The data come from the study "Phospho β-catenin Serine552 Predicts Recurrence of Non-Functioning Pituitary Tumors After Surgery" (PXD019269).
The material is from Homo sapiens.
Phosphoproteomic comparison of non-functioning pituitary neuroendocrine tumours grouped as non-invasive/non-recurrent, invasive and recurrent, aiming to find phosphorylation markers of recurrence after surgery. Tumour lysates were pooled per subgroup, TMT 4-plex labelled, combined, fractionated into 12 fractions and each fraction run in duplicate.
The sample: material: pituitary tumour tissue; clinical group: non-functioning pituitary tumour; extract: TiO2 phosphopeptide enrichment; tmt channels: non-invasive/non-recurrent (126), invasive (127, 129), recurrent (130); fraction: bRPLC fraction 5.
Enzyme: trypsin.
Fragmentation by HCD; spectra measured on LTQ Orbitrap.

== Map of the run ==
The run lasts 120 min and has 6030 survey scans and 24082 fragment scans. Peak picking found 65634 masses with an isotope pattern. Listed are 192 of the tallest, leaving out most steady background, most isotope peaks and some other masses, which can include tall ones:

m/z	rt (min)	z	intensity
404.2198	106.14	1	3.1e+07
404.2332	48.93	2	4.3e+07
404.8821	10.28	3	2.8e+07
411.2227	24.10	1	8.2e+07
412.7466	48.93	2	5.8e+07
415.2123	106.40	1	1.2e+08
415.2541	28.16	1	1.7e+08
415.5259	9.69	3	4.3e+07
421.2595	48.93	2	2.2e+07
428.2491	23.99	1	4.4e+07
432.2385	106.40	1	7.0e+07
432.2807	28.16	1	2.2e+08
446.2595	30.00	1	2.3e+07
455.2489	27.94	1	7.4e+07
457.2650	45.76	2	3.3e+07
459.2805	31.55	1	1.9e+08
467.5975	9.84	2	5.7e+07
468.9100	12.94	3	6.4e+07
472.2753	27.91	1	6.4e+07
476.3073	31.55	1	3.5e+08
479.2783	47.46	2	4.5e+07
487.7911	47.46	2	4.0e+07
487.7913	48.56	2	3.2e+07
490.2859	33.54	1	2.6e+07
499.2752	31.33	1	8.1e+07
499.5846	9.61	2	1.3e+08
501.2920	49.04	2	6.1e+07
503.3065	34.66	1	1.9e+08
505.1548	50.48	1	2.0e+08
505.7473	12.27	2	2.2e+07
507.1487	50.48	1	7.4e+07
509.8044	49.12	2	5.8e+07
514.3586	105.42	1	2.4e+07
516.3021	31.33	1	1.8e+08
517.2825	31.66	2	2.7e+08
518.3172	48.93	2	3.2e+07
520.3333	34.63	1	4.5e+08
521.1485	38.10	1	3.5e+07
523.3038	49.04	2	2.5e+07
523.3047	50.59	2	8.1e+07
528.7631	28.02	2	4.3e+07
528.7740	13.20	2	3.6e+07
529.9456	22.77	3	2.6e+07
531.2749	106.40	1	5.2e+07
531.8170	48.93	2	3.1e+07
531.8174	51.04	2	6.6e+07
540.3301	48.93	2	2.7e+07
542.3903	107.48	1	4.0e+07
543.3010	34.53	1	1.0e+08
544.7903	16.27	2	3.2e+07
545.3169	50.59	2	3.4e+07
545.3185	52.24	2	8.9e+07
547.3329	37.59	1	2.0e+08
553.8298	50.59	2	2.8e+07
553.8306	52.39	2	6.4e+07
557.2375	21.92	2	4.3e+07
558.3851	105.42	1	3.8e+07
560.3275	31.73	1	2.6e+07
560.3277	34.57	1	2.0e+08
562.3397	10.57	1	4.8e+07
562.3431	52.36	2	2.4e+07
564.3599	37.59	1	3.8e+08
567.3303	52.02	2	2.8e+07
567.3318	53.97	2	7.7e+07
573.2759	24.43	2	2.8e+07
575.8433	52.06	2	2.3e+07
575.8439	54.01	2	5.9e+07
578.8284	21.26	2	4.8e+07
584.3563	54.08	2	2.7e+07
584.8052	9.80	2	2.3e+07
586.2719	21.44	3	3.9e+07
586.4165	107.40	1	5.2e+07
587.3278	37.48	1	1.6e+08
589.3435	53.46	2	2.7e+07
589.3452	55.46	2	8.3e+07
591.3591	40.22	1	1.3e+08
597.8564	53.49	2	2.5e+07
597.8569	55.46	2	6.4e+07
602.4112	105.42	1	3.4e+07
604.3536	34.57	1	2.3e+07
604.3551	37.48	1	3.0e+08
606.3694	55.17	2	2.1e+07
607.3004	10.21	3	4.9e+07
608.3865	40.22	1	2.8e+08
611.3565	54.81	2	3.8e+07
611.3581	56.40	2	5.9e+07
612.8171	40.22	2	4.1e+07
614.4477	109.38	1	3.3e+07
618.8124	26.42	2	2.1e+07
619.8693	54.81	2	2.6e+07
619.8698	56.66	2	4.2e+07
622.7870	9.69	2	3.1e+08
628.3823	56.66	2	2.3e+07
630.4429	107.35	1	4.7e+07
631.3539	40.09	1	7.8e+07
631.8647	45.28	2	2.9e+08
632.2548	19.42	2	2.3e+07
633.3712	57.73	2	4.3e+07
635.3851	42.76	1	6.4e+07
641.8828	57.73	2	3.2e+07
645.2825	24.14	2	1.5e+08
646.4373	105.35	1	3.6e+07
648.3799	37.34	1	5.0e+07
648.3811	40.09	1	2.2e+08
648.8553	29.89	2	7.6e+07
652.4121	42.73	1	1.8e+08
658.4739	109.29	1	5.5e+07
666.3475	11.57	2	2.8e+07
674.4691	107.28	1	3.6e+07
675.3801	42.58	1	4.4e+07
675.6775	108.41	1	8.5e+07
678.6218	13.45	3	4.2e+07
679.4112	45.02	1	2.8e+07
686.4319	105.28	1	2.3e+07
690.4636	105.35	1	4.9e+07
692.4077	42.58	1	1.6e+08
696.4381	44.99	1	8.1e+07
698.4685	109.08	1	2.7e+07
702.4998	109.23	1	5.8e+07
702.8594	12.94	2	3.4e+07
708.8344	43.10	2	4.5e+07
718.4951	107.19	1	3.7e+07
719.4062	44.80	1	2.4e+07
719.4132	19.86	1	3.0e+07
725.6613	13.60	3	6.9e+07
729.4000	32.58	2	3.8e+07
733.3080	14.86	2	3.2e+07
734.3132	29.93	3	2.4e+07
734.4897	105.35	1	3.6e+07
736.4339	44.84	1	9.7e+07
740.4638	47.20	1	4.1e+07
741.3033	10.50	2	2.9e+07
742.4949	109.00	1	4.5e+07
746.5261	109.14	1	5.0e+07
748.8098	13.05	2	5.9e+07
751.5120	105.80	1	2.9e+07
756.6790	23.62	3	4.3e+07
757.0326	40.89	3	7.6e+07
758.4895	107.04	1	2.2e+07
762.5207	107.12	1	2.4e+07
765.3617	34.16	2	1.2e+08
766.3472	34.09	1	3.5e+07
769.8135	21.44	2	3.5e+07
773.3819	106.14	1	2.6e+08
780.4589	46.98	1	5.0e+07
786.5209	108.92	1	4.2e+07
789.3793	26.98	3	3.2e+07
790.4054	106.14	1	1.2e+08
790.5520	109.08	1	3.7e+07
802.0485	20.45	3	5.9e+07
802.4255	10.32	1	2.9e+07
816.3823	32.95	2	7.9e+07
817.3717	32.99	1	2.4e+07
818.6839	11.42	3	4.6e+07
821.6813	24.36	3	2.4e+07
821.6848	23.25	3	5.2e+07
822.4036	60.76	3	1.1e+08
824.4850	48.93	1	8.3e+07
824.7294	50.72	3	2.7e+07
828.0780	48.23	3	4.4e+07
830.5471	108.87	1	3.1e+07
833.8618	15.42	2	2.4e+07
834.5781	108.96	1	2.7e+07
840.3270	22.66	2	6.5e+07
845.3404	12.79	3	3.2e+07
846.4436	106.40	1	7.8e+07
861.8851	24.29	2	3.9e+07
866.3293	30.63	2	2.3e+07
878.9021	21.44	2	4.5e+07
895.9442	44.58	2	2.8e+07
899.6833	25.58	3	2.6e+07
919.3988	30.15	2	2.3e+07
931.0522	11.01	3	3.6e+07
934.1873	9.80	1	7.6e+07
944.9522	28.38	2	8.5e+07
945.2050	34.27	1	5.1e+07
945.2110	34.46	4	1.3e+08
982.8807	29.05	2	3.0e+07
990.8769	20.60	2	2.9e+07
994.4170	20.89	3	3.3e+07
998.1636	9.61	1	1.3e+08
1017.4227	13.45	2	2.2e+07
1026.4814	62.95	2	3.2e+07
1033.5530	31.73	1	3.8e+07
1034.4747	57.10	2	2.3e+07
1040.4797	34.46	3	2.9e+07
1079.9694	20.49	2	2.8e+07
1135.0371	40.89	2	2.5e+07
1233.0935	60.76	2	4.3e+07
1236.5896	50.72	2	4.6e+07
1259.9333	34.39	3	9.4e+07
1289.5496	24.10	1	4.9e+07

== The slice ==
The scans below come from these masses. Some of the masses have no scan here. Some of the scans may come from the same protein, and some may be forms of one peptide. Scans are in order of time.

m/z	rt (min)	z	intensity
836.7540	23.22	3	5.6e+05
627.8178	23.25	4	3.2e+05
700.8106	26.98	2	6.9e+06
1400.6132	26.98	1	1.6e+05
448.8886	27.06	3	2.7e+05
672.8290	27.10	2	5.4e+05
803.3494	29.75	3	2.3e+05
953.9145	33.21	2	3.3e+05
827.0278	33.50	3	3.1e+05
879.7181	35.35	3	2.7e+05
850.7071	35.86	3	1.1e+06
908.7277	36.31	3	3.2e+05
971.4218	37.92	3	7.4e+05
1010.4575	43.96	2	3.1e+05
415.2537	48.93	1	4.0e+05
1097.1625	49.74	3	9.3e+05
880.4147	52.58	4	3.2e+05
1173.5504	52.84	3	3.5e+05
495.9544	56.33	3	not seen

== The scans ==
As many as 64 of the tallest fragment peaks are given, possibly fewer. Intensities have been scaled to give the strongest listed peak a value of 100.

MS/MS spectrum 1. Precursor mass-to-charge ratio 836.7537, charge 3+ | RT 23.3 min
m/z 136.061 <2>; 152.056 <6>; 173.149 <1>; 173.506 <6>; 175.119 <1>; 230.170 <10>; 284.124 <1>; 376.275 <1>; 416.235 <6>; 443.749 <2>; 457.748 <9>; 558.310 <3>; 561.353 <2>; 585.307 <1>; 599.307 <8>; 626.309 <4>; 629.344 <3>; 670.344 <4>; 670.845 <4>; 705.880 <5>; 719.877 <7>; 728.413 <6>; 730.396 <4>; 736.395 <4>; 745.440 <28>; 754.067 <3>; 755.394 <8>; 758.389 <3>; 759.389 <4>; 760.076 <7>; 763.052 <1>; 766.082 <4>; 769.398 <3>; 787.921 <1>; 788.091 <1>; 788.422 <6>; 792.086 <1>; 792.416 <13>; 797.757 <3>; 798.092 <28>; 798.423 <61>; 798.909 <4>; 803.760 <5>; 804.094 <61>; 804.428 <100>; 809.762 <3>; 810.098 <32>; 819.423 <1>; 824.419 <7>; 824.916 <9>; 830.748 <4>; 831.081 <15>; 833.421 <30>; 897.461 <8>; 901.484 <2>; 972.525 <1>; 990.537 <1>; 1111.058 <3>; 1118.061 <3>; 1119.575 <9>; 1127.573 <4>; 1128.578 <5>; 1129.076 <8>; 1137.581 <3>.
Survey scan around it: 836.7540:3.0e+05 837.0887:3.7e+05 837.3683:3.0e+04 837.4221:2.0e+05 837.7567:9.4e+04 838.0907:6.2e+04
Peptide call: [+229.1629]-GEAAAERPGEAAVASS[+79.9663]PSK[+229.1629]AN
Chance of being right: 95%
Identified fragments:
m/z 136.061 <2> none; 152.056 <6> none; 173.149 <1> none; 173.506 <6> none; 175.119 <1> none; 230.170 <10> tag ion; 284.124 <1> int. PGE; 376.275 <1> none; 416.235 <6> b2; 443.749 <2> none; 457.748 <9> b7(2+); 558.310 <3> b4; 561.353 <2> y3; 585.307 <1> none; 599.307 <8> b10(2+); 626.309 <4> b11-NH3(2+); 629.344 <3> b5; 670.344 <4> b12(2+); 670.845 <4> b12(2+) isotope; 705.880 <5> none; 719.877 <7> b13(2+); 728.413 <6> y5-NH3; 730.396 <4> a6; 736.395 <4> none; 745.440 <28> y5; 754.067 <3> none; 755.394 <8> b14(2+); 758.389 <3> b6; 759.389 <4> none; 760.076 <7> none; 763.052 <1> none; 766.082 <4> none; 769.398 <3> none; 787.921 <1> none; 788.091 <1> none; 788.422 <6> none; 792.086 <1> none; 792.416 <13> none; 797.757 <3> none; 798.092 <28> none; 798.423 <61> none; 798.909 <4> b15(2+); 803.760 <5> none; 804.094 <61> precursor-H3PO4(3+); 804.428 <100> precursor-H3PO4(3+) isotope; 809.762 <3> none; 810.098 <32> none; 819.423 <1> none; 824.419 <7> none; 824.916 <9> none; 830.748 <4> precursor-H2O(3+); 831.081 <15> precursor-NH3(3+); 833.421 <30> b16-H3PO4(2+); 897.461 <8> b7-NH3; 901.484 <2> y7-H3PO4; 972.525 <1> y8-H3PO4; 990.537 <1> none; 1111.058 <3> none; 1118.061 <3> none; 1119.575 <9> none; 1127.573 <4> none; 1128.578 <5> none; 1129.076 <8> none; 1137.581 <3> none.

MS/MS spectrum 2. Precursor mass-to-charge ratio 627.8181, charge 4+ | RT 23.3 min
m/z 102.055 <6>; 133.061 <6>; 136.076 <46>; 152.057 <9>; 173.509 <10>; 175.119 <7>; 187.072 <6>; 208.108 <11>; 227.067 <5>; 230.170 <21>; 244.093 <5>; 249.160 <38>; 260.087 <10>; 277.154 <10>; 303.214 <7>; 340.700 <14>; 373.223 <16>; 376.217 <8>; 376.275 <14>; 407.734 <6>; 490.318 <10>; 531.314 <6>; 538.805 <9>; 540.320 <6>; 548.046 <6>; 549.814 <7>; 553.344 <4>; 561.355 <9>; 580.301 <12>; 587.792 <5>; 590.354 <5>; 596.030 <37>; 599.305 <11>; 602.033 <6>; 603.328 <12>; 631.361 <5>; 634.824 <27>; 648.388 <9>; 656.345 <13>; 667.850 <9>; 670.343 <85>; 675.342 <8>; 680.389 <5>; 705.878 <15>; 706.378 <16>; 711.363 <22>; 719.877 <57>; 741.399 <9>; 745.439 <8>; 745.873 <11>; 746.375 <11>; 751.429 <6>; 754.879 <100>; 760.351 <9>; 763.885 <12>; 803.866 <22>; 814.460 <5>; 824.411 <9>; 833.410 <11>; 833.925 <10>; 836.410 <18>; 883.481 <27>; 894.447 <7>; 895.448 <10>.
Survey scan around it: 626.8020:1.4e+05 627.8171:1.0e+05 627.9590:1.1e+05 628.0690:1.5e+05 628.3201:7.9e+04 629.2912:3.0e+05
Same neutral mass as scan 1, at another charge and at about the same time. Shared peaks include that scan's b10(2+), b12(2+), b13(2+), y3 and y5.
Peptide call: [+229.1629]-GEAAAERPGEAAVASS[+79.9663]PSK[+229.1629]AN
Chance of being right: 85%
Identified fragments:
m/z 102.055 <6> immonium E; 133.061 <6> y1; 136.076 <46> none; 152.057 <9> none; 173.509 <10> none; 175.119 <7> none; 187.072 <6> y2-NH3; 208.108 <11> none; 227.067 <5> none; 230.170 <21> tag ion; 244.093 <5> none; 249.160 <38> none; 260.087 <10> none; 277.154 <10> none; 303.214 <7> none; 340.700 <14> none; 373.223 <16> y5(2+); 376.217 <8> none; 376.275 <14> none; 407.734 <6> y6-H3PO4(2+); 490.318 <10> none; 531.314 <6> none; 538.805 <9> none; 540.320 <6> none; 548.046 <6> none; 549.814 <7> none; 553.344 <4> none; 561.355 <9> y3; 580.301 <12> none; 587.792 <5> none; 590.354 <5> none; 596.030 <37> none; 599.305 <11> b10(2+); 602.033 <6> none; 603.328 <12> precursor-H3PO4(4+); 631.361 <5> y4-NH3; 634.824 <27> b11(2+); 648.388 <9> y4; 656.345 <13> none; 667.850 <9> none; 670.343 <85> b12(2+); 675.342 <8> none; 680.389 <5> none; 705.878 <15> none; 706.378 <16> none; 711.363 <22> b13-NH3(2+); 719.877 <57> b13(2+); 741.399 <9> none; 745.439 <8> y5; 745.873 <11> none; 746.375 <11> none; 751.429 <6> none; 754.879 <100> none; 760.351 <9> none; 763.885 <12> none; 803.866 <22> none; 814.460 <5> y6-H3PO4; 824.411 <9> none; 833.410 <11> none; 833.925 <10> none; 836.410 <18> none; 883.481 <27> none; 894.447 <7> none; 895.448 <10> none.

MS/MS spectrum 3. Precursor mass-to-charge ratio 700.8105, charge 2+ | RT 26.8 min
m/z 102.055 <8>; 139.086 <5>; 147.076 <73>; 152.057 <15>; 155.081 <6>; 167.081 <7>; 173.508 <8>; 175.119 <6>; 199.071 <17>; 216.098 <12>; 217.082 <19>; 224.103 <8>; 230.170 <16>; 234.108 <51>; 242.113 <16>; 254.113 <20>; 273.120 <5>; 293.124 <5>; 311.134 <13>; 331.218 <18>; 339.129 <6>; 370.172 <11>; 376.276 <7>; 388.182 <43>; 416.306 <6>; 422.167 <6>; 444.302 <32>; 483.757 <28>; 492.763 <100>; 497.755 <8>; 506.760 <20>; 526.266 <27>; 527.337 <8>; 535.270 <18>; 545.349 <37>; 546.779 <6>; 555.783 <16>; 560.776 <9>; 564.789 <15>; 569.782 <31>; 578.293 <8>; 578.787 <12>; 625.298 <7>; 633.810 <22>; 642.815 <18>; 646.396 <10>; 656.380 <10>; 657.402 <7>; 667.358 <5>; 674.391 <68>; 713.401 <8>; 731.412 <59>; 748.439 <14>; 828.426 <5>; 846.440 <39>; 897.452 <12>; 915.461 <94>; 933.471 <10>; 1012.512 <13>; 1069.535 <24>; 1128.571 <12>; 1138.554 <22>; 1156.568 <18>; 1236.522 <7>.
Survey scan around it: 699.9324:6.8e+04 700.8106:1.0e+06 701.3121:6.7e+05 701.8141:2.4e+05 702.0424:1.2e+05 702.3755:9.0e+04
Peptide call: [+229.1629]-TLTEGDS[+79.9663]PGSQ
Chance of being right: 99%
Identified fragments:
m/z 102.055 <8> immonium E; 139.086 <5> none; 147.076 <73> y1; 152.057 <15> none; 155.081 <6> int. PG; 167.081 <7> none; 173.508 <8> none; 175.119 <6> none; 199.071 <17> none; 216.098 <12> y2-H2O; 217.082 <19> y2-NH3; 224.103 <8> int. PGS-H2O; 230.170 <16> tag ion; 234.108 <51> y2; 242.113 <16> int. PGS; 254.113 <20> none; 273.120 <5> y3-H2O; 293.124 <5> none; 311.134 <13> none; 331.218 <18> b1; 339.129 <6> none; 370.172 <11> y4-H2O; 376.276 <7> none; 388.182 <43> y4; 416.306 <6> a2; 422.167 <6> none; 444.302 <32> b2; 483.757 <28> none; 492.763 <100> none; 497.755 <8> none; 506.760 <20> none; 526.266 <27> none; 527.337 <8> b3-H2O; 535.270 <18> none; 545.349 <37> b3; 546.779 <6> none; 555.783 <16> none; 560.776 <9> none; 564.789 <15> none; 569.782 <31> none; 578.293 <8> none; 578.787 <12> none; 625.298 <7> none; 633.810 <22> none; 642.815 <18> none; 646.396 <10> a4; 656.380 <10> b4-H2O; 657.402 <7> none; 667.358 <5> none; 674.391 <68> b4; 713.401 <8> b5-H2O; 731.412 <59> b5; 748.439 <14> none; 828.426 <5> b6-H2O; 846.440 <39> b6; 897.452 <12> none; 915.461 <94> b7-H3PO4; 933.471 <10> none; 1012.512 <13> b8-H3PO4; 1069.535 <24> b9-H3PO4; 1128.571 <12> none; 1138.554 <22> none; 1156.568 <18> b10-H3PO4; 1236.522 <7> b10-H2O.

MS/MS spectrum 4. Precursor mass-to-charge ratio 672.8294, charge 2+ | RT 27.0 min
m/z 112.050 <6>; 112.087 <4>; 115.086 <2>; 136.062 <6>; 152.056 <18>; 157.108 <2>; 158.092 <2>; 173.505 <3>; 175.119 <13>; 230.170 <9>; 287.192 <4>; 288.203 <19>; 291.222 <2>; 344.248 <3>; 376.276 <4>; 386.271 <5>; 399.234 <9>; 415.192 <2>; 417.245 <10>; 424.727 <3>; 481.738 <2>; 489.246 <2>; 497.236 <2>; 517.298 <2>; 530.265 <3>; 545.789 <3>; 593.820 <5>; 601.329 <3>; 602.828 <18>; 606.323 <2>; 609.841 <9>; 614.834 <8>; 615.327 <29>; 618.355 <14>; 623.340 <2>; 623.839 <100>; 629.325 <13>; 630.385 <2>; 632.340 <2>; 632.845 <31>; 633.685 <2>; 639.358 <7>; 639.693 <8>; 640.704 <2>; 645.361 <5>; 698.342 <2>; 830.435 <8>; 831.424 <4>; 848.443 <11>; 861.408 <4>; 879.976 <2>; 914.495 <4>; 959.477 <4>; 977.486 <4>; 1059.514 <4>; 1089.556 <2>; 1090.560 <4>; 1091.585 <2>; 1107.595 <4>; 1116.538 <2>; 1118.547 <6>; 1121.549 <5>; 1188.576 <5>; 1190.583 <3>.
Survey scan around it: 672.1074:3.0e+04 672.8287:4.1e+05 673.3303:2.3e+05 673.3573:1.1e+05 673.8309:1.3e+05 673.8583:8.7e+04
Peptide call: [+229.1629]-RYS[+79.9663]PDELR
Chance of being right: 99%
Identified fragments:
m/z 112.050 <6> none; 112.087 <4> immonium R-NH3; 115.086 <2> none; 136.062 <6> none; 152.056 <18> none; 157.108 <2> y1-H2O; 158.092 <2> y1-NH3; 173.505 <3> none; 175.119 <13> y1; 230.170 <9> tag ion; 287.192 <4> none; 288.203 <19> y2; 291.222 <2> none; 344.248 <3> none; 376.276 <4> none; 386.271 <5> b1; 399.234 <9> y3-H2O; 415.192 <2> none; 417.245 <10> y3; 424.727 <3> none; 481.738 <2> none; 489.246 <2> none; 497.236 <2> none; 517.298 <2> none; 530.265 <3> none; 545.789 <3> none; 593.820 <5> none; 601.329 <3> none; 602.828 <18> none; 606.323 <2> none; 609.841 <9> none; 614.834 <8> none; 615.327 <29> none; 618.355 <14> b3-H3PO4; 623.340 <2> none; 623.839 <100> precursor-H3PO4(2+); 629.325 <13> y5; 630.385 <2> none; 632.340 <2> none; 632.845 <31> none; 633.685 <2> none; 639.358 <7> none; 639.693 <8> none; 640.704 <2> none; 645.361 <5> none; 698.342 <2> y6-H3PO4; 830.435 <8> b5-H3PO4; 831.424 <4> none; 848.443 <11> none; 861.408 <4> y7-H3PO4; 879.976 <2> none; 914.495 <4> none; 959.477 <4> b6-H3PO4; 977.486 <4> none; 1059.514 <4> none; 1089.556 <2> none; 1090.560 <4> none; 1091.585 <2> none; 1107.595 <4> none; 1116.538 <2> none; 1118.547 <6> none; 1121.549 <5> none; 1188.576 <5> none; 1190.583 <3> none.

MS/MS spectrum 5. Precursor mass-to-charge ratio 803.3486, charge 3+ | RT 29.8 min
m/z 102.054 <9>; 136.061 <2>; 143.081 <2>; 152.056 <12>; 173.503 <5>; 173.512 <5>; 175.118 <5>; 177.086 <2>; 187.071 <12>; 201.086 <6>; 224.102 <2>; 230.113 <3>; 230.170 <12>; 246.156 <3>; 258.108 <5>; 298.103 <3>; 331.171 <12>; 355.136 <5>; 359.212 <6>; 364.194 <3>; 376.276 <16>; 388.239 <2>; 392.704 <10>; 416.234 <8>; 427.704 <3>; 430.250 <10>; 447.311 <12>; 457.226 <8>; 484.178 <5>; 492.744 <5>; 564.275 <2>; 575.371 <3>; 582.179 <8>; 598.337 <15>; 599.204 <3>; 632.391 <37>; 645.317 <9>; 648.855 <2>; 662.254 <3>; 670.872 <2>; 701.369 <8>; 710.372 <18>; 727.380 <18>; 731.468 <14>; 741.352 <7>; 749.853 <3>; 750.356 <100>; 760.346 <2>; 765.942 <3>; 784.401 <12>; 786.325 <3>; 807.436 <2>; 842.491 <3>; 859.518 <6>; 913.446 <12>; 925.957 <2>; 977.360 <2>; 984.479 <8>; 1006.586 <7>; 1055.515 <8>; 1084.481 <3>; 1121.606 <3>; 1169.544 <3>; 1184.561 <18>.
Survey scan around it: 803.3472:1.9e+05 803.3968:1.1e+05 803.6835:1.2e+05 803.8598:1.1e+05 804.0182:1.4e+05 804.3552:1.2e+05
Peptide call: [+229.1629]-EAPAEGEAAEPGS[+79.9663]PTAAEGEAAS
Chance of being right: 80%
Lower-ranked matches: [+229.1629]-EAPAEGEAAEPGSPT[+79.9663]AAEGEAAS (5%)
Too few site-determining ions to place the modification firmly.
Identified fragments for the leading candidate:
m/z 102.054 <9> immonium E; 136.061 <2> none; 143.081 <2> none; 152.056 <12> none; 173.503 <5> none; 173.512 <5> none; 175.118 <5> none; 177.086 <2> y2; 187.071 <12> none; 201.086 <6> none; 224.102 <2> none; 230.113 <3> y3-H2O; 230.170 <12> tag ion; 246.156 <3> none; 258.108 <5> int. AEG; 298.103 <3> none; 331.171 <12> none; 355.136 <5> none; 359.212 <6> b1; 364.194 <3> none; 376.276 <16> none; 388.239 <2> none; 392.704 <10> none; 416.234 <8> none; 427.704 <3> none; 430.250 <10> b2; 447.311 <12> none; 457.226 <8> none; 484.178 <5> none; 492.744 <5> none; 564.275 <2> none; 575.371 <3> none; 582.179 <8> none; 598.337 <15> b4; 599.204 <3> none; 632.391 <37> none; 645.317 <9> none; 648.855 <2> none; 662.254 <3> none; 670.872 <2> none; 701.369 <8> none; 710.372 <18> none; 727.380 <18> b5; 731.468 <14> none; 741.352 <7> none; 749.853 <3> none; 750.356 <100> none; 760.346 <2> none; 765.942 <3> none; 784.401 <12> b6; 786.325 <3> none; 807.436 <2> none; 842.491 <3> none; 859.518 <6> none; 913.446 <12> b7; 925.957 <2> none; 977.360 <2> none; 984.479 <8> b8; 1006.586 <7> none; 1055.515 <8> b9; 1084.481 <3> none; 1121.606 <3> none; 1169.544 <3> none; 1184.561 <18> b10.

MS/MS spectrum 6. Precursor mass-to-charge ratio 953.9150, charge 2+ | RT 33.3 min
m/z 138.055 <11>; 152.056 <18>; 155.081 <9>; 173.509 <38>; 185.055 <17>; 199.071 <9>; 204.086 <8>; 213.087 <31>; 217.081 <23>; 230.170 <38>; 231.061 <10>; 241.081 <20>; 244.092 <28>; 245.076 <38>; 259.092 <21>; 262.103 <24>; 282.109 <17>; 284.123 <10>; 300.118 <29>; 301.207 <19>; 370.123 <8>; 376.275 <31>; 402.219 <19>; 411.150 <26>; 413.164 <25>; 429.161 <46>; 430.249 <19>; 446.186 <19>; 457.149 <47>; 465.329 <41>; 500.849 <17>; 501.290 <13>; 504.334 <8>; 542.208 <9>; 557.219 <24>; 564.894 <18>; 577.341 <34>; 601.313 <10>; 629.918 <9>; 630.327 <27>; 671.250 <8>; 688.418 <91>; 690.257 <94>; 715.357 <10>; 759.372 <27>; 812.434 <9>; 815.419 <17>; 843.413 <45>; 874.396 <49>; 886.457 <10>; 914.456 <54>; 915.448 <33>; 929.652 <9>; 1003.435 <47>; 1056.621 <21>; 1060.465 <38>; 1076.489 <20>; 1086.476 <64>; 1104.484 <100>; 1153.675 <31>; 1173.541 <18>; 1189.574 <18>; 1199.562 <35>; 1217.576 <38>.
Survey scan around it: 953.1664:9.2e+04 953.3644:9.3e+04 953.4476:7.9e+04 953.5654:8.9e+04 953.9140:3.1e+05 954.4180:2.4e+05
Peptide call: [+229.1629]-GDVEEDETIPDSEQD
Chance of being right: 99%
Identified fragments:
m/z 138.055 <11> none; 152.056 <18> none; 155.081 <9> none; 173.509 <38> none; 185.055 <17> none; 199.071 <9> none; 204.086 <8> none; 213.087 <31> none; 217.081 <23> none; 230.170 <38> tag ion; 231.061 <10> none; 241.081 <20> none; 244.092 <28> y2-H2O; 245.076 <38> y2-NH3; 259.092 <21> none; 262.103 <24> y2; 282.109 <17> int. PDS-H2O; 284.123 <10> none; 300.118 <29> int. PDS; 301.207 <19> none; 370.123 <8> none; 376.275 <31> none; 402.219 <19> b2; 411.150 <26> none; 413.164 <25> none; 429.161 <46> int. PDSE; 430.249 <19> none; 446.186 <19> none; 457.149 <47> none; 465.329 <41> none; 500.849 <17> none; 501.290 <13> b3; 504.334 <8> none; 542.208 <9> none; 557.219 <24> int. PDSEQ; 564.894 <18> none; 577.341 <34> none; 601.313 <10> none; 629.918 <9> none; 630.327 <27> b4; 671.250 <8> none; 688.418 <91> none; 690.257 <94> y6; 715.357 <10> none; 759.372 <27> b5; 812.434 <9> none; 815.419 <17> none; 843.413 <45> none; 874.396 <49> b6; 886.457 <10> none; 914.456 <54> none; 915.448 <33> none; 929.652 <9> none; 1003.435 <47> b7; 1056.621 <21> none; 1060.465 <38> none; 1076.489 <20> a8; 1086.476 <64> b8-H2O; 1104.484 <100> b8; 1153.675 <31> none; 1173.541 <18> none; 1189.574 <18> a9; 1199.562 <35> b9-H2O; 1217.576 <38> b9.

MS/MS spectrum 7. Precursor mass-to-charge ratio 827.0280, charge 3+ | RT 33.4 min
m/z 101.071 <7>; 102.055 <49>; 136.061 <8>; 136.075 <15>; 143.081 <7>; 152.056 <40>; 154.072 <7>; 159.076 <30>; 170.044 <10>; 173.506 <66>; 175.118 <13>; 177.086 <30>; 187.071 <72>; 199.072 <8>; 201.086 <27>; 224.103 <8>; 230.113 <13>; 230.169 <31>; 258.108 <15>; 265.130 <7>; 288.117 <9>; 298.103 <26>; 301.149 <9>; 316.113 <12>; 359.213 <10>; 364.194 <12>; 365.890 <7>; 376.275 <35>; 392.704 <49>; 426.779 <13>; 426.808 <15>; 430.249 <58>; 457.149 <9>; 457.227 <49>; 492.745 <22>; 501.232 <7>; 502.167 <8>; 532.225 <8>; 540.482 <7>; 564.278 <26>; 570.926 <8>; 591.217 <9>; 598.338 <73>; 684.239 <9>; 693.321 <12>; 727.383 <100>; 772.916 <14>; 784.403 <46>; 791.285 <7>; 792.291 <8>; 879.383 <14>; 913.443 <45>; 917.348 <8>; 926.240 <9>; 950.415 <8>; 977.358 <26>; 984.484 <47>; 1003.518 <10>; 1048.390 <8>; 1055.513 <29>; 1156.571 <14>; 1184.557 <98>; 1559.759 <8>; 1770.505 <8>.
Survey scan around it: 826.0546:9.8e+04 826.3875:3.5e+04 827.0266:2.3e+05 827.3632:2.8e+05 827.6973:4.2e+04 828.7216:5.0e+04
Peptide call: [+229.1629]-EAPAEGEAAEPGS[+79.9663]PTAAEGEAASA
Chance of being right: 85%
Identified fragments:
m/z 101.071 <7> none; 102.055 <49> immonium E; 136.061 <8> none; 136.075 <15> none; 143.081 <7> none; 152.056 <40> none; 154.072 <7> none; 159.076 <30> y2-H2O; 170.044 <10> none; 173.506 <66> none; 175.118 <13> none; 177.086 <30> y2; 187.071 <72> none; 199.072 <8> none; 201.086 <27> none; 224.103 <8> none; 230.113 <13> y3-H2O; 230.169 <31> tag ion; 258.108 <15> int. AEG; 265.130 <7> none; 288.117 <9> none; 298.103 <26> int. EGE-H2O; 301.149 <9> y4-H2O; 316.113 <12> int. EGE; 359.213 <10> b1; 364.194 <12> none; 365.890 <7> none; 376.275 <35> none; 392.704 <49> none; 426.779 <13> none; 426.808 <15> none; 430.249 <58> b2; 457.149 <9> none; 457.227 <49> none; 492.745 <22> none; 501.232 <7> none; 502.167 <8> none; 532.225 <8> none; 540.482 <7> none; 564.278 <26> none; 570.926 <8> none; 591.217 <9> int. PGS[+79.9663]PTA; 598.338 <73> b4; 684.239 <9> none; 693.321 <12> none; 727.383 <100> b5; 772.916 <14> none; 784.403 <46> b6; 791.285 <7> none; 792.291 <8> none; 879.383 <14> none; 913.443 <45> b7; 917.348 <8> none; 926.240 <9> none; 950.415 <8> none; 977.358 <26> none; 984.484 <47> b8; 1003.518 <10> none; 1048.390 <8> none; 1055.513 <29> b9; 1156.571 <14> a10; 1184.557 <98> b10; 1559.759 <8> none; 1770.505 <8> none.

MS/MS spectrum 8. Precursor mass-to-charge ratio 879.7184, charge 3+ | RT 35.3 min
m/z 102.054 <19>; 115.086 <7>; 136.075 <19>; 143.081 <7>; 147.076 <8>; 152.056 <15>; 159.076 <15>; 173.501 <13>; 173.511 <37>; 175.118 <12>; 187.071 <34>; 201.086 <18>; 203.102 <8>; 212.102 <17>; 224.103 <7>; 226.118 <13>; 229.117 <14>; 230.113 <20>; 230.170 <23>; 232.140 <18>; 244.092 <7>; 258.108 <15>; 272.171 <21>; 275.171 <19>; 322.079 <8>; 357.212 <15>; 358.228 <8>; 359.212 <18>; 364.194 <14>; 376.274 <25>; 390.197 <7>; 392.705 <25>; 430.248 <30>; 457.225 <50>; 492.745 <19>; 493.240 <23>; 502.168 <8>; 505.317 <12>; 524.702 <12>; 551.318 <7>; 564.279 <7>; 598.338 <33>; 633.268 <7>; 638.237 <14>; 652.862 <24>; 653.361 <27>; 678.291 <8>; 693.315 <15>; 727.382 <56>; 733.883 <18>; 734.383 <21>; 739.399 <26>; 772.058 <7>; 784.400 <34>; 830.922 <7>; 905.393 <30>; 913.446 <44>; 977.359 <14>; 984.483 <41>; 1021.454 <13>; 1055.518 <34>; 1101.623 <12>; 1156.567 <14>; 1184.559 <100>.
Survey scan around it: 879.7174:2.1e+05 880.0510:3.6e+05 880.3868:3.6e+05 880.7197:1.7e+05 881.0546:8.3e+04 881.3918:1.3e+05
Against scan 7, this peptide measures about 158.07 Da heavier. The peaks in common include scan 7's b2, b4, b5, b6, b7, b8, b9 and b10.
Peptide call: [+229.1629]-EAPAEGEAAEPGS[+79.9663]PTAAEGEAASAAS
Chance of being right: 55%
Lower-ranked matches: [+229.1629]-EAPAEGEAAEPGSPTAAEGEAASAAS[+79.9663] (30%)
Too few site-determining ions to place the modification firmly.
Identified fragments for the leading candidate:
m/z 102.054 <19> immonium E; 115.086 <7> none; 136.075 <19> none; 143.081 <7> none; 147.076 <8> none; 152.056 <15> none; 159.076 <15> y2-H2O; 173.501 <13> none; 173.511 <37> none; 175.118 <12> none; 187.071 <34> none; 201.086 <18> none; 203.102 <8> none; 212.102 <17> none; 224.103 <7> none; 226.118 <13> none; 229.117 <14> none; 230.113 <20> y3-H2O; 230.170 <23> tag ion; 232.140 <18> none; 244.092 <7> none; 258.108 <15> int. AEG; 272.171 <21> none; 275.171 <19> none; 322.079 <8> int. PGS[+79.9663]; 357.212 <15> none; 358.228 <8> none; 359.212 <18> b1; 364.194 <14> none; 376.274 <25> none; 390.197 <7> none; 392.705 <25> none; 430.248 <30> b2; 457.225 <50> none; 492.745 <19> none; 493.240 <23> none; 502.168 <8> none; 505.317 <12> none; 524.702 <12> none; 551.318 <7> none; 564.279 <7> none; 598.338 <33> b4; 633.268 <7> none; 638.237 <14> none; 652.862 <24> none; 653.361 <27> none; 678.291 <8> none; 693.315 <15> none; 727.382 <56> b5; 733.883 <18> none; 734.383 <21> none; 739.399 <26> none; 772.058 <7> none; 784.400 <34> b6; 830.922 <7> none; 905.393 <30> none; 913.446 <44> b7; 977.359 <14> none; 984.483 <41> b8; 1021.454 <13> none; 1055.518 <34> b9; 1101.623 <12> none; 1156.567 <14> a10; 1184.559 <100> b10.

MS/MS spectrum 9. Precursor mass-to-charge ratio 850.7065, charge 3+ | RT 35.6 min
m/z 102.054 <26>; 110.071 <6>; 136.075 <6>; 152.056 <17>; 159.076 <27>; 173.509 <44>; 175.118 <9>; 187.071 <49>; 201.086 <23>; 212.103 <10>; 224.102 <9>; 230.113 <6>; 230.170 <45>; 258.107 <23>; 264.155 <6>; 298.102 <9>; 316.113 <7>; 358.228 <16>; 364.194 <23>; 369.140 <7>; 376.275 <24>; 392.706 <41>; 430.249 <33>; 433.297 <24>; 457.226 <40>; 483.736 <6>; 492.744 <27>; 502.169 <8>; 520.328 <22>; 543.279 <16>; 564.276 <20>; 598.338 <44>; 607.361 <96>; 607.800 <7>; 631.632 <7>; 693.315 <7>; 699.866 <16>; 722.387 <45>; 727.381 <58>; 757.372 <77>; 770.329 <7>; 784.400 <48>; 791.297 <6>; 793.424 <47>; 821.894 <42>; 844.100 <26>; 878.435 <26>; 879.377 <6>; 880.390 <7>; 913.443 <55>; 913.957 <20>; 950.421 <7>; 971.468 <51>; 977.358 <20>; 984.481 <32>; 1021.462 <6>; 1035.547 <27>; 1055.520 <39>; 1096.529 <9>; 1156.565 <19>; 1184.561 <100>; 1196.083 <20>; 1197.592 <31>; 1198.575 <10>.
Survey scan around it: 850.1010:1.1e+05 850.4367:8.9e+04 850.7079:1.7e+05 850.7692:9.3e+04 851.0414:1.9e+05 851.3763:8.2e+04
Against scan 7, this peptide measures about 71.04 Da heavier. The peaks in common include that scan's b2, b4, b5, b6, b7, b8, b9 and b10.
Peptide call: [+229.1629]-EAPAEGEAAEPGS[+79.9663]PTAAEGEAASAA
Chance of being right: 80%
Identified fragments:
m/z 102.054 <26> immonium E; 110.071 <6> none; 136.075 <6> none; 152.056 <17> none; 159.076 <27> none; 173.509 <44> none; 175.118 <9> none; 187.071 <49> none; 201.086 <23> none; 212.103 <10> none; 224.102 <9> none; 230.113 <6> y3-H2O; 230.170 <45> tag ion; 258.107 <23> int. AEG; 264.155 <6> none; 298.102 <9> int. EGE-H2O; 316.113 <7> int. EGE; 358.228 <16> none; 364.194 <23> none; 369.140 <7> none; 376.275 <24> none; 392.706 <41> none; 430.249 <33> b2; 433.297 <24> none; 457.226 <40> none; 483.736 <6> none; 492.744 <27> none; 502.169 <8> none; 520.328 <22> none; 543.279 <16> none; 564.276 <20> none; 598.338 <44> b4; 607.361 <96> none; 607.800 <7> none; 631.632 <7> none; 693.315 <7> none; 699.866 <16> none; 722.387 <45> none; 727.381 <58> b5; 757.372 <77> none; 770.329 <7> none; 784.400 <48> b6; 791.297 <6> none; 793.424 <47> none; 821.894 <42> none; 844.100 <26> none; 878.435 <26> none; 879.377 <6> none; 880.390 <7> none; 913.443 <55> b7; 913.957 <20> none; 950.421 <7> none; 971.468 <51> none; 977.358 <20> none; 984.481 <32> b8; 1021.462 <6> none; 1035.547 <27> none; 1055.520 <39> b9; 1096.529 <9> none; 1156.565 <19> a10; 1184.561 <100> b10; 1196.083 <20> none; 1197.592 <31> none; 1198.575 <10> none.

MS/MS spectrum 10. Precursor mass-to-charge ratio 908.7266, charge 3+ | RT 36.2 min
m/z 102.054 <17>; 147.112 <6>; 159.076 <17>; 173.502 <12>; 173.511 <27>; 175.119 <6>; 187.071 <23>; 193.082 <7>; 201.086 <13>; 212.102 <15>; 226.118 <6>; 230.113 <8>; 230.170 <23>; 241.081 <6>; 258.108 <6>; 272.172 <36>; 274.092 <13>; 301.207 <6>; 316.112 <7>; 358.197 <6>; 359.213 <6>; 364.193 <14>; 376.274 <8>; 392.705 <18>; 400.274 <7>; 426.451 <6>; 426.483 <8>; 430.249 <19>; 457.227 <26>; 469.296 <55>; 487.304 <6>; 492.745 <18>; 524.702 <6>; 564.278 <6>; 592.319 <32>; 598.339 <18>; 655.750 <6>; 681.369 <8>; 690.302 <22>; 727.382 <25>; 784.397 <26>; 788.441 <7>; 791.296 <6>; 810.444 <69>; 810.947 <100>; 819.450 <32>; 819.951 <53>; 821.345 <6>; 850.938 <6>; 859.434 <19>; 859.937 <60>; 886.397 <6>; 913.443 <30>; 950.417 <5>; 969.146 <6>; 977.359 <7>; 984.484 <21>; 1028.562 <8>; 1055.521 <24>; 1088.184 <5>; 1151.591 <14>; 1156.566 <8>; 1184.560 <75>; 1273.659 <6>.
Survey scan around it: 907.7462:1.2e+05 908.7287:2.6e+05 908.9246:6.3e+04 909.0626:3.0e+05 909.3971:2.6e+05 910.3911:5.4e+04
Against scan 7, this peptide measures about 245.10 Da heavier. Shared peaks include that scan's b2, b4, b5, b6, b7, b8, b9 and b10.
Peptide call: [+229.1629]-EAPAEGEAAEPGS[+79.9663]PTAAEGEAASAASS
Chance of being right: 75%
Lower-ranked matches: [+229.1629]-EAPAEGEAAEPGSPTAAEGEAAS[+79.9663]AASS (10%)
Too few site-determining ions to place the modification firmly.
Identified fragments for the leading candidate:
m/z 102.054 <17> immonium E; 147.112 <6> none; 159.076 <17> none; 173.502 <12> none; 173.511 <27> none; 175.119 <6> none; 187.071 <23> none; 193.082 <7> y2; 201.086 <13> none; 212.102 <15> int. AAS-H2O; 226.118 <6> none; 230.113 <8> int. AAS; 230.170 <23> tag ion; 241.081 <6> none; 258.108 <6> int. AEG; 272.172 <36> none; 274.092 <13> none; 301.207 <6> none; 316.112 <7> int. EGE; 358.197 <6> none; 359.213 <6> b1; 364.193 <14> none; 376.274 <8> none; 392.705 <18> none; 400.274 <7> none; 426.451 <6> none; 426.483 <8> none; 430.249 <19> b2; 457.227 <26> none; 469.296 <55> none; 487.304 <6> none; 492.745 <18> none; 524.702 <6> none; 564.278 <6> none; 592.319 <32> none; 598.339 <18> b4; 655.750 <6> none; 681.369 <8> none; 690.302 <22> none; 727.382 <25> b5; 784.397 <26> b6; 788.441 <7> none; 791.296 <6> none; 810.444 <69> none; 810.947 <100> none; 819.450 <32> none; 819.951 <53> none; 821.345 <6> none; 850.938 <6> none; 859.434 <19> none; 859.937 <60> none; 886.397 <6> none; 913.443 <30> b7; 950.417 <5> none; 969.146 <6> none; 977.359 <7> none; 984.484 <21> b8; 1028.562 <8> none; 1055.521 <24> b9; 1088.184 <5> none; 1151.591 <14> none; 1156.566 <8> a10; 1184.560 <75> b10; 1273.659 <6> none.

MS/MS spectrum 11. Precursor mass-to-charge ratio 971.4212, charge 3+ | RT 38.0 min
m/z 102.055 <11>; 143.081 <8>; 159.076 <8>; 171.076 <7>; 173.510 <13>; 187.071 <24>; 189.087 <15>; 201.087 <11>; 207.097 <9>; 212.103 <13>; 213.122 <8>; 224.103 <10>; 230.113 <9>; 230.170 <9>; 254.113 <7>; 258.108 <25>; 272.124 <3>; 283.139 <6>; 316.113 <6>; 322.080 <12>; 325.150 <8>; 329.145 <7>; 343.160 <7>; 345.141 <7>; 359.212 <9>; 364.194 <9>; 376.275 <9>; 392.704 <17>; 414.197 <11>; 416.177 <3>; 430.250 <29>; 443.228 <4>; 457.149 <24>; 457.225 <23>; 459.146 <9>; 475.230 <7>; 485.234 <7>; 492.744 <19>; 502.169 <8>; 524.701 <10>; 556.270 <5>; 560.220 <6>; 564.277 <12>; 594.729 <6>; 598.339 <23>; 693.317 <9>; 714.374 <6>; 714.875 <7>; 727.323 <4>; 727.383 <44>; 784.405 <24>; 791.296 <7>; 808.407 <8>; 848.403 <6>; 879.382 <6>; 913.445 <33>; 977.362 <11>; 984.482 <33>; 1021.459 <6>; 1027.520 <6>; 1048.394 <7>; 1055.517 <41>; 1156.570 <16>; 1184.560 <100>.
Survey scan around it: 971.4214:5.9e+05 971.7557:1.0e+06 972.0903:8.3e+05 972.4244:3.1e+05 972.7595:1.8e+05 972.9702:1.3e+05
Relative to scan 7, this peptide measures about 433.18 Da heavier. Recurring here: scan 7's b2, b4, b5, b6, b7, b8, b9 and b10.
Peptide call: [+229.1629]-EAPAEGEAAEPGS[+79.9663]PTAAEGEAASAASSTS
Chance of being right: 60%
Lower-ranked matches: [+229.1629]-EAPAEGEAAEPGSPTAAEGEAAS[+79.9663]AASSTS (10%); [+229.1629]-EAPAEGEAAEPGSPTAAEGEAASAAS[+79.9663]STS (5%)
Too few site-determining ions to place the modification firmly.
Identified fragments for the leading candidate:
m/z 102.055 <11> immonium E; 143.081 <8> int. AA; 159.076 <8> int. AS; 171.076 <7> none; 173.510 <13> none; 187.071 <24> int. EG; 189.087 <15> y2-H2O; 201.087 <11> int. AE; 207.097 <9> y2; 212.103 <13> int. AAS-H2O; 213.122 <8> none; 224.103 <10> none; 230.113 <9> int. AAS; 230.170 <9> tag ion; 254.113 <7> int. EAA-H2O; 258.108 <25> int. AEG; 272.124 <3> int. EAA; 283.139 <6> none; 316.113 <6> int. EGE; 322.080 <12> int. PGS[+79.9663]; 325.150 <8> none; 329.145 <7> int. GEAA; 343.160 <7> none; 345.141 <7> none; 359.212 <9> b1; 364.194 <9> none; 376.275 <9> none; 392.704 <17> none; 414.197 <11> none; 416.177 <3> none; 430.250 <29> b2; 443.228 <4> none; 457.149 <24> none; 457.225 <23> none; 459.146 <9> none; 475.230 <7> none; 485.234 <7> none; 492.744 <19> none; 502.169 <8> none; 524.701 <10> none; 556.270 <5> none; 560.220 <6> none; 564.277 <12> none; 594.729 <6> none; 598.339 <23> b4; 693.317 <9> none; 714.374 <6> none; 714.875 <7> none; 727.323 <4> none; 727.383 <44> b5; 784.405 <24> b6; 791.296 <7> none; 808.407 <8> none; 848.403 <6> none; 879.382 <6> none; 913.445 <33> b7; 977.362 <11> none; 984.482 <33> b8; 1021.459 <6> none; 1027.520 <6> a9; 1048.394 <7> none; 1055.517 <41> b9; 1156.570 <16> a10; 1184.560 <100> b10.

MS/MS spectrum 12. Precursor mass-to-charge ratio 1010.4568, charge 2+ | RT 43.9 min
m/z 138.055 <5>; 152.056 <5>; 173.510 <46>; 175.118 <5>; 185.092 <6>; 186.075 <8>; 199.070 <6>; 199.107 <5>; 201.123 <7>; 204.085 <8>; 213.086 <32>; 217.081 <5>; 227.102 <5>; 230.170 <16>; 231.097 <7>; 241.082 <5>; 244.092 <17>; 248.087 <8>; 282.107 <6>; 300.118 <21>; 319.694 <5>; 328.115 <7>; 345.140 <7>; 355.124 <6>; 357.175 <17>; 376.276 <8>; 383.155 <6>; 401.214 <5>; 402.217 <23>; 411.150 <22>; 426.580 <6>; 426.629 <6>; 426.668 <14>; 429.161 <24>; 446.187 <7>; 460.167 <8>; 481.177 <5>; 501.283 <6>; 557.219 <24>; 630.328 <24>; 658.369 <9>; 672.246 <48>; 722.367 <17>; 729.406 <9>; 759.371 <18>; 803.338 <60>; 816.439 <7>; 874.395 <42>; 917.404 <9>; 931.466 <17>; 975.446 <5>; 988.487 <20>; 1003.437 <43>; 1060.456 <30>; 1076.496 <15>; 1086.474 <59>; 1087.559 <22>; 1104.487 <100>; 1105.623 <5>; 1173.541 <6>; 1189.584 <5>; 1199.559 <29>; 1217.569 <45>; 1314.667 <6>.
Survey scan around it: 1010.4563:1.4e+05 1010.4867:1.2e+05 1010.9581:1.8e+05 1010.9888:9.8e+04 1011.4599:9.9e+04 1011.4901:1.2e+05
Relative to scan 6, this peptide measures about 113.08 Da heavier. Recurring here: scan 6's b2, b3, b4, b5, b6, b7, b8 and b9. Moved by the same mass: scan 6's y6 to 803.338 (y7 here).
Peptide call: [+229.1629]-GDVEEDETIPDSEQDI
Chance of being right: 99%
Identified fragments:
m/z 138.055 <5> none; 152.056 <5> none; 173.510 <46> none; 175.118 <5> none; 185.092 <6> int. PD-CO; 186.075 <8> none; 199.070 <6> int. SE-H2O; 199.107 <5> none; 201.123 <7> none; 204.085 <8> none; 213.086 <32> int. PD; 217.081 <5> int. SE; 227.102 <5> none; 230.170 <16> tag ion; 231.097 <7> int. ET; 241.082 <5> none; 244.092 <17> int. QD; 248.087 <8> none; 282.107 <6> int. PDS-H2O; 300.118 <21> int. PDS; 319.694 <5> none; 328.115 <7> none; 345.140 <7> int. SEQ; 355.124 <6> none; 357.175 <17> y3-H2O; 376.276 <8> none; 383.155 <6> none; 401.214 <5> none; 402.217 <23> b2; 411.150 <22> none; 426.580 <6> none; 426.629 <6> none; 426.668 <14> none; 429.161 <24> int. PDSE; 446.187 <7> none; 460.167 <8> int. DSEQ; 481.177 <5> none; 501.283 <6> b3; 557.219 <24> int. PDSEQ; 630.328 <24> b4; 658.369 <9> none; 672.246 <48> int. PDSEQD; 722.367 <17> none; 729.406 <9> none; 759.371 <18> b5; 803.338 <60> y7; 816.439 <7> none; 874.395 <42> b6; 917.404 <9> none; 931.466 <17> none; 975.446 <5> a7; 988.487 <20> none; 1003.437 <43> b7; 1060.456 <30> none; 1076.496 <15> a8; 1086.474 <59> b8-H2O; 1087.559 <22> none; 1104.487 <100> b8; 1105.623 <5> none; 1173.541 <6> none; 1189.584 <5> none; 1199.559 <29> b9-H2O; 1217.569 <45> b9; 1314.667 <6> none.

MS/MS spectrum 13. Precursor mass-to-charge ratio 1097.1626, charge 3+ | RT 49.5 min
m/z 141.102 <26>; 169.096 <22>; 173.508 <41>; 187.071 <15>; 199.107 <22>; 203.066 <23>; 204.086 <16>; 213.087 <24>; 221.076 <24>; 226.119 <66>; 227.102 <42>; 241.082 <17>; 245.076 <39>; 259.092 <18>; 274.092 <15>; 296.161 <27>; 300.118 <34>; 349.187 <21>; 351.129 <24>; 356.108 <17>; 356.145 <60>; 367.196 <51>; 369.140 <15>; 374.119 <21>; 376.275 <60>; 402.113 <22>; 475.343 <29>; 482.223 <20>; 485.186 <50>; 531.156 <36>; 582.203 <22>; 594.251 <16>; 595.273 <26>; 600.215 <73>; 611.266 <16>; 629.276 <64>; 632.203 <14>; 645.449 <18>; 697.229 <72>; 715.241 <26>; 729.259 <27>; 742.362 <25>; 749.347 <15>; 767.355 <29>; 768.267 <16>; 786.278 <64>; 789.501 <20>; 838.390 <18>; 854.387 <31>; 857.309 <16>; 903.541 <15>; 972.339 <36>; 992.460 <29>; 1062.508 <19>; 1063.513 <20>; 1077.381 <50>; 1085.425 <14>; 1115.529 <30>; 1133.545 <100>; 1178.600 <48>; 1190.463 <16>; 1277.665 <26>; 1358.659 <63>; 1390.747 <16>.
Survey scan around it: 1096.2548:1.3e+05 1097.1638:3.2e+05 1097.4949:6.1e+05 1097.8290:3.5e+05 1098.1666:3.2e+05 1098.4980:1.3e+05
Peptide call: APPTPPPSTDTAPQPDSSLEILPEEEDEGADS
Chance of being right: 90%
Identified fragments:
m/z 141.102 <26> a2; 169.096 <22> b2; 173.508 <41> none; 187.071 <15> none; 199.107 <22> none; 203.066 <23> y2-H2O; 204.086 <16> none; 213.087 <24> none; 221.076 <24> y2; 226.119 <66> none; 227.102 <42> none; 241.082 <17> none; 245.076 <39> none; 259.092 <18> none; 274.092 <15> none; 296.161 <27> int. PPT; 300.118 <34> int. PDS; 349.187 <21> b4-H2O; 351.129 <24> none; 356.108 <17> int. EED-H2O; 356.145 <60> int. PEE; 367.196 <51> b4; 369.140 <15> none; 374.119 <21> int. EED; 376.275 <60> none; 402.113 <22> none; 475.343 <29> none; 482.223 <20> none; 485.186 <50> int. PEEE; 531.156 <36> none; 582.203 <22> none; 594.251 <16> none; 595.273 <26> int. PPPSTD; 600.215 <73> int. PEEED; 611.266 <16> none; 629.276 <64> int. PDSSLE; 632.203 <14> none; 645.449 <18> none; 697.229 <72> none; 715.241 <26> none; 729.259 <27> int. PEEEDE; 742.362 <25> none; 749.347 <15> none; 767.355 <29> none; 768.267 <16> none; 786.278 <64> none; 789.501 <20> none; 838.390 <18> none; 854.387 <31> none; 857.309 <16> none; 903.541 <15> none; 972.339 <36> none; 992.460 <29> none; 1062.508 <19> b11; 1063.513 <20> b11 isotope; 1077.381 <50> y10; 1085.425 <14> none; 1115.529 <30> b12-H2O; 1133.545 <100> b12; 1178.600 <48> none; 1190.463 <16> y11; 1277.665 <26> none; 1358.659 <63> b14; 1390.747 <16> none.

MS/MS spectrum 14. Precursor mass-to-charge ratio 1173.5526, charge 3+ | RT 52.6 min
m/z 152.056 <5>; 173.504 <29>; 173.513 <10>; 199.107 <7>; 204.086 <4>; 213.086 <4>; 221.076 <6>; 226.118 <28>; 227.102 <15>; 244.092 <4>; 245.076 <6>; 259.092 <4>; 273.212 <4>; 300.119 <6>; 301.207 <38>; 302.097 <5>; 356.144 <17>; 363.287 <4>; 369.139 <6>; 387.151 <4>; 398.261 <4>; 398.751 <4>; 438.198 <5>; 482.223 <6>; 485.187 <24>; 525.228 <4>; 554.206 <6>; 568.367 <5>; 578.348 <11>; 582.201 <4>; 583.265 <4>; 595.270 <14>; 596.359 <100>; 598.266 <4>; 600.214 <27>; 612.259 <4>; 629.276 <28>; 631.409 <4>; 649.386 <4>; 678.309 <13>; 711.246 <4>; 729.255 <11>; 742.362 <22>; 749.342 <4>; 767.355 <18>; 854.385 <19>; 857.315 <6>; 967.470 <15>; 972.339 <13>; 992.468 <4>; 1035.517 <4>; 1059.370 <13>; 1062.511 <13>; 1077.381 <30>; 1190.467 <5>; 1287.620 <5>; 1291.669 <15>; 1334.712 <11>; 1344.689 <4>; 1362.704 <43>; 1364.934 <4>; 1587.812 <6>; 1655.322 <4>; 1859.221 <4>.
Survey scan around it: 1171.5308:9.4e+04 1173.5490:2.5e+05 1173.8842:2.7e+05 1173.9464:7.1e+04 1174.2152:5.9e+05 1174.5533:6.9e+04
Against scan 13, this peptide measures about 229.17 Da heavier. Recurring here: that scan's y2, y10 and y11. Shifted by that mass: scan 13's b2 to 398.261, b4 to 596.359, b11 to 1291.669, b12 to 1362.704, b14 to 1587.812.
Peptide call: [+229.1629]-APPTPPPSTDTAPQPDSSLEILPEEEDEGADS
Chance of being right: 90%
Identified fragments:
m/z 152.056 <5> none; 173.504 <29> none; 173.513 <10> none; 199.107 <7> none; 204.086 <4> none; 213.086 <4> none; 221.076 <6> y2; 226.118 <28> none; 227.102 <15> none; 244.092 <4> int. GAD; 245.076 <6> none; 259.092 <4> none; 273.212 <4> a1; 300.119 <6> int. PDS; 301.207 <38> b1; 302.097 <5> int. DEG; 356.144 <17> int. PEE; 363.287 <4> none; 369.139 <6> none; 387.151 <4> int. PDSS; 398.261 <4> b2; 398.751 <4> none; 438.198 <5> int. PQPD; 482.223 <6> none; 485.187 <24> int. PEEE; 525.228 <4> int. PQPDS; 554.206 <6> none; 568.367 <5> a4; 578.348 <11> b4-H2O; 582.201 <4> none; 583.265 <4> none; 595.270 <14> int. PPPSTD; 596.359 <100> b4; 598.266 <4> none; 600.214 <27> int. PEEED; 612.259 <4> int. PQPDSS; 629.276 <28> int. PDSSLE; 631.409 <4> none; 649.386 <4> none; 678.309 <13> none; 711.246 <4> none; 729.255 <11> int. PEEEDE; 742.362 <22> none; 749.342 <4> none; 767.355 <18> none; 854.385 <19> none; 857.315 <6> none; 967.470 <15> none; 972.339 <13> none; 992.468 <4> none; 1035.517 <4> none; 1059.370 <13> y10-H2O; 1062.511 <13> none; 1077.381 <30> y10; 1190.467 <5> y11; 1287.620 <5> none; 1291.669 <15> b11; 1334.712 <11> a12; 1344.689 <4> b12-H2O; 1362.704 <43> b12; 1364.934 <4> none; 1587.812 <6> b14; 1655.322 <4> none; 1859.221 <4> none.

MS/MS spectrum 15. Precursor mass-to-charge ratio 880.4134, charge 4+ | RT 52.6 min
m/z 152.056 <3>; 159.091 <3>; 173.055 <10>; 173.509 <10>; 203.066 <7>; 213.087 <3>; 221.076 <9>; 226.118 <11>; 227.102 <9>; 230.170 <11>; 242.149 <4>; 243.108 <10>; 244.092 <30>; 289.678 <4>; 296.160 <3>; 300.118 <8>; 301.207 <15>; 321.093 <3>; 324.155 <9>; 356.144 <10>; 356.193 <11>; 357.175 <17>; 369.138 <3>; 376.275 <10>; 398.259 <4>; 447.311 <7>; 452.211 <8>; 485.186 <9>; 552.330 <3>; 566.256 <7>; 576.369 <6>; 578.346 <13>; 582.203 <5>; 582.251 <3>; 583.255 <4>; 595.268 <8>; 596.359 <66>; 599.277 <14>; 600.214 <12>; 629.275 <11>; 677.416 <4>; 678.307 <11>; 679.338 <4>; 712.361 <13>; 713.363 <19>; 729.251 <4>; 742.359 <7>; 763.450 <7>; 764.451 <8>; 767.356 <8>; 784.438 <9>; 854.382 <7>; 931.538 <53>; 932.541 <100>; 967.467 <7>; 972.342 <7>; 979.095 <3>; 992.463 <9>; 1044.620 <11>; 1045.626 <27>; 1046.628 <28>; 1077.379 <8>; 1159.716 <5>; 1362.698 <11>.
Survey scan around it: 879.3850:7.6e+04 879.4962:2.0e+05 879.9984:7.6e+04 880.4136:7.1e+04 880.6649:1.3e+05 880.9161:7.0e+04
Same neutral mass as scan 14, at another charge and at about the same time. The peaks in common include scan 14's b1, b2, b4, b12, y2 and y10.
Peptide call: [+229.1629]-APPTPPPSTDTAPQPDSSLEILPEEEDEGADS
Chance of being right: 60%
Identified fragments:
m/z 152.056 <3> none; 159.091 <3> none; 173.055 <10> none; 173.509 <10> none; 203.066 <7> y2-H2O; 213.087 <3> none; 221.076 <9> y2; 226.118 <11> none; 227.102 <9> none; 230.170 <11> tag ion; 242.149 <4> none; 243.108 <10> none; 244.092 <30> none; 289.678 <4> none; 296.160 <3> none; 300.118 <8> none; 301.207 <15> b1; 321.093 <3> none; 324.155 <9> none; 356.144 <10> none; 356.193 <11> none; 357.175 <17> none; 369.138 <3> none; 376.275 <10> none; 398.259 <4> b2; 447.311 <7> none; 452.211 <8> none; 485.186 <9> none; 552.330 <3> none; 566.256 <7> none; 576.369 <6> none; 578.346 <13> b4-H2O; 582.203 <5> none; 582.251 <3> none; 583.255 <4> none; 595.268 <8> none; 596.359 <66> b4; 599.277 <14> none; 600.214 <12> none; 629.275 <11> none; 677.416 <4> none; 678.307 <11> none; 679.338 <4> none; 712.361 <13> none; 713.363 <19> none; 729.251 <4> none; 742.359 <7> none; 763.450 <7> none; 764.451 <8> none; 767.356 <8> none; 784.438 <9> none; 854.382 <7> none; 931.538 <53> none; 932.541 <100> none; 967.467 <7> none; 972.342 <7> none; 979.095 <3> none; 992.463 <9> none; 1044.620 <11> none; 1045.626 <27> none; 1046.628 <28> none; 1077.379 <8> y10; 1159.716 <5> none; 1362.698 <11> b12.

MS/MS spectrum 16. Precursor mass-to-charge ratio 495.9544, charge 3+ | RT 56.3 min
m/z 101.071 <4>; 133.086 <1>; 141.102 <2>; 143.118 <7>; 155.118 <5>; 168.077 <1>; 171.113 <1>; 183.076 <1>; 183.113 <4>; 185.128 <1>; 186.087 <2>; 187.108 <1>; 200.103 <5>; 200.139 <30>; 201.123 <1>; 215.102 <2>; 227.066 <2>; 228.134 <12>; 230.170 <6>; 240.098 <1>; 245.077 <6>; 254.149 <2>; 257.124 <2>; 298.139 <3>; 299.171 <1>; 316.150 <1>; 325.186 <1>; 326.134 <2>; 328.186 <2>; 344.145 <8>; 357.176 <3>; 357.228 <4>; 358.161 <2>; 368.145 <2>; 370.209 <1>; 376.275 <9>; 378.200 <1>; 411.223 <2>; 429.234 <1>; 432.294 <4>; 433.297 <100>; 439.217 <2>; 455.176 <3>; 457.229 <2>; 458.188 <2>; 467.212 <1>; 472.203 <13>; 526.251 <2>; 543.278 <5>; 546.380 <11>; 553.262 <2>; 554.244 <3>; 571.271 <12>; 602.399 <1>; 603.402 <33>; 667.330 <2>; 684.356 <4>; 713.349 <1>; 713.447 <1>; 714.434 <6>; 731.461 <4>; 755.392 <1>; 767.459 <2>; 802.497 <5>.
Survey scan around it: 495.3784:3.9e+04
Peptide call: NIEDVIAQGIGK[+229.1629]
Chance of being right: 99%
Identified fragments:
m/z 101.071 <4> immonium Q; 133.086 <1> none; 141.102 <2> none; 143.118 <7> int. GI-CO; 155.118 <5> none; 168.077 <1> none; 171.113 <1> int. GI; 183.076 <1> none; 183.113 <4> none; 185.128 <1> int. IA; 186.087 <2> int. QG; 187.108 <1> int. DV-CO; 200.103 <5> int. AQ; 200.139 <30> a2; 201.123 <1> none; 215.102 <2> int. DV; 227.066 <2> int. ED-H2O; 228.134 <12> b2; 230.170 <6> tag ion; 240.098 <1> none; 245.077 <6> int. ED; 254.149 <2> none; 257.124 <2> int. AQG; 298.139 <3> none; 299.171 <1> int. QGI; 316.150 <1> none; 325.186 <1> none; 326.134 <2> int. EDV-H2O; 328.186 <2> int. DVI; 344.145 <8> int. EDV; 357.176 <3> b3; 357.228 <4> none; 358.161 <2> int. IED; 368.145 <2> none; 370.209 <1> int. IAQG; 376.275 <9> y1; 378.200 <1> none; 411.223 <2> none; 429.234 <1> none; 432.294 <4> none; 433.297 <100> y2; 439.217 <2> none; 455.176 <3> b4-NH3; 457.229 <2> int. IEDV; 458.188 <2> none; 467.212 <1> none; 472.203 <13> b4; 526.251 <2> none; 543.278 <5> a5; 546.380 <11> y3; 553.262 <2> b5-H2O; 554.244 <3> b5-NH3; 571.271 <12> b5; 602.399 <1> none; 603.402 <33> y4; 667.330 <2> b6-NH3; 684.356 <4> b6; 713.349 <1> none; 713.447 <1> none; 714.434 <6> y5-NH3; 731.461 <4> y5; 755.392 <1> b7; 767.459 <2> none; 802.497 <5> y6.

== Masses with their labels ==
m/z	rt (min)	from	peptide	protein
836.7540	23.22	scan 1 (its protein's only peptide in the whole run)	[+229.1629]-GEAAAERPGEAAVASS[+79.9663]PSK[+229.1629]AN	MARCKS (rests on one peptide)
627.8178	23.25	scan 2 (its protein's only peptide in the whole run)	[+229.1629]-GEAAAERPGEAAVASS[+79.9663]PSK[+229.1629]AN	MARCKS (rests on one peptide)
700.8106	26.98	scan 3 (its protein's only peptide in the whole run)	[+229.1629]-TLTEGDS[+79.9663]PGSQ	CYB561 (rests on one peptide)
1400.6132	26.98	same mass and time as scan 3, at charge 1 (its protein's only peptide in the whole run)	[+229.1629]-TLTEGDS[+79.9663]PGSQ	CYB561 (rests on one peptide)
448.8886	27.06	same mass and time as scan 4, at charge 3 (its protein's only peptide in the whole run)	[+229.1629]-RYS[+79.9663]PDELR	PHF10 (rests on one peptide)
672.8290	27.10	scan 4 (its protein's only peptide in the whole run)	[+229.1629]-RYS[+79.9663]PDELR	PHF10 (rests on one peptide)
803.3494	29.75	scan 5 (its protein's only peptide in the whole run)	[+229.1629]-EAPAEGEAAEPGS[+79.9663]PTAAEGEAAS (site uncertain)	MARCKS (rests on one peptide)
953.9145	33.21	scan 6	[+229.1629]-GDVEEDETIPDSEQD	TNPO1
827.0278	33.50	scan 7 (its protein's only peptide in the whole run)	[+229.1629]-EAPAEGEAAEPGS[+79.9663]PTAAEGEAASA	MARCKS (rests on one peptide)
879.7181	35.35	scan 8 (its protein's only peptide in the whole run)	[+229.1629]-EAPAEGEAAEPGS[+79.9663]PTAAEGEAASAAS (site uncertain)	MARCKS (rests on one peptide)
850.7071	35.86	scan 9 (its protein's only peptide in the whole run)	[+229.1629]-EAPAEGEAAEPGS[+79.9663]PTAAEGEAASAA (uncertain)	MARCKS, if the peptide is right (rests on one peptide)
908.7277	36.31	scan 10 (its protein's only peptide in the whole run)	[+229.1629]-EAPAEGEAAEPGS[+79.9663]PTAAEGEAASAASS (site uncertain)	MARCKS (rests on one peptide)
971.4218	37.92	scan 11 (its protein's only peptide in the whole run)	[+229.1629]-EAPAEGEAAEPGS[+79.9663]PTAAEGEAASAASSTS (uncertain)	MARCKS, if the peptide is right (rests on one peptide)
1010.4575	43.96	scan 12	[+229.1629]-GDVEEDETIPDSEQDI	TNPO1
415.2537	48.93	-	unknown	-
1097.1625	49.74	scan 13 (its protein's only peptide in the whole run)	APPTPPPSTDTAPQPDSSLEILPEEEDEGADS	TBC1D17 (rests on one peptide)
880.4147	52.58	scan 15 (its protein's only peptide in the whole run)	[+229.1629]-APPTPPPSTDTAPQPDSSLEILPEEEDEGADS (uncertain)	TBC1D17, if the peptide is right (rests on one peptide)
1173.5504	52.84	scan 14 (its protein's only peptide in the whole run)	[+229.1629]-APPTPPPSTDTAPQPDSSLEILPEEEDEGADS	TBC1D17 (rests on one peptide)
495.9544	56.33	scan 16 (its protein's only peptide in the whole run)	NIEDVIAQGIGK[+229.1629]	RPLP2 (rests on one peptide)

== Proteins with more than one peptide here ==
- Scans 1, 2, 5, 7, 8 and 10: 5 peptides of Myristoylated alanine-rich C-kinase substrate (MARCKS, P29966). These scans cover residues 12-32 and 106-132 of its 332 residues. Scans 9 and 11 may belong here too.
- Scans 6 and 12: 2 peptides of Transportin-1 (TNPO1, Q92973). These scans cover residues 328-343 of its 898 residues.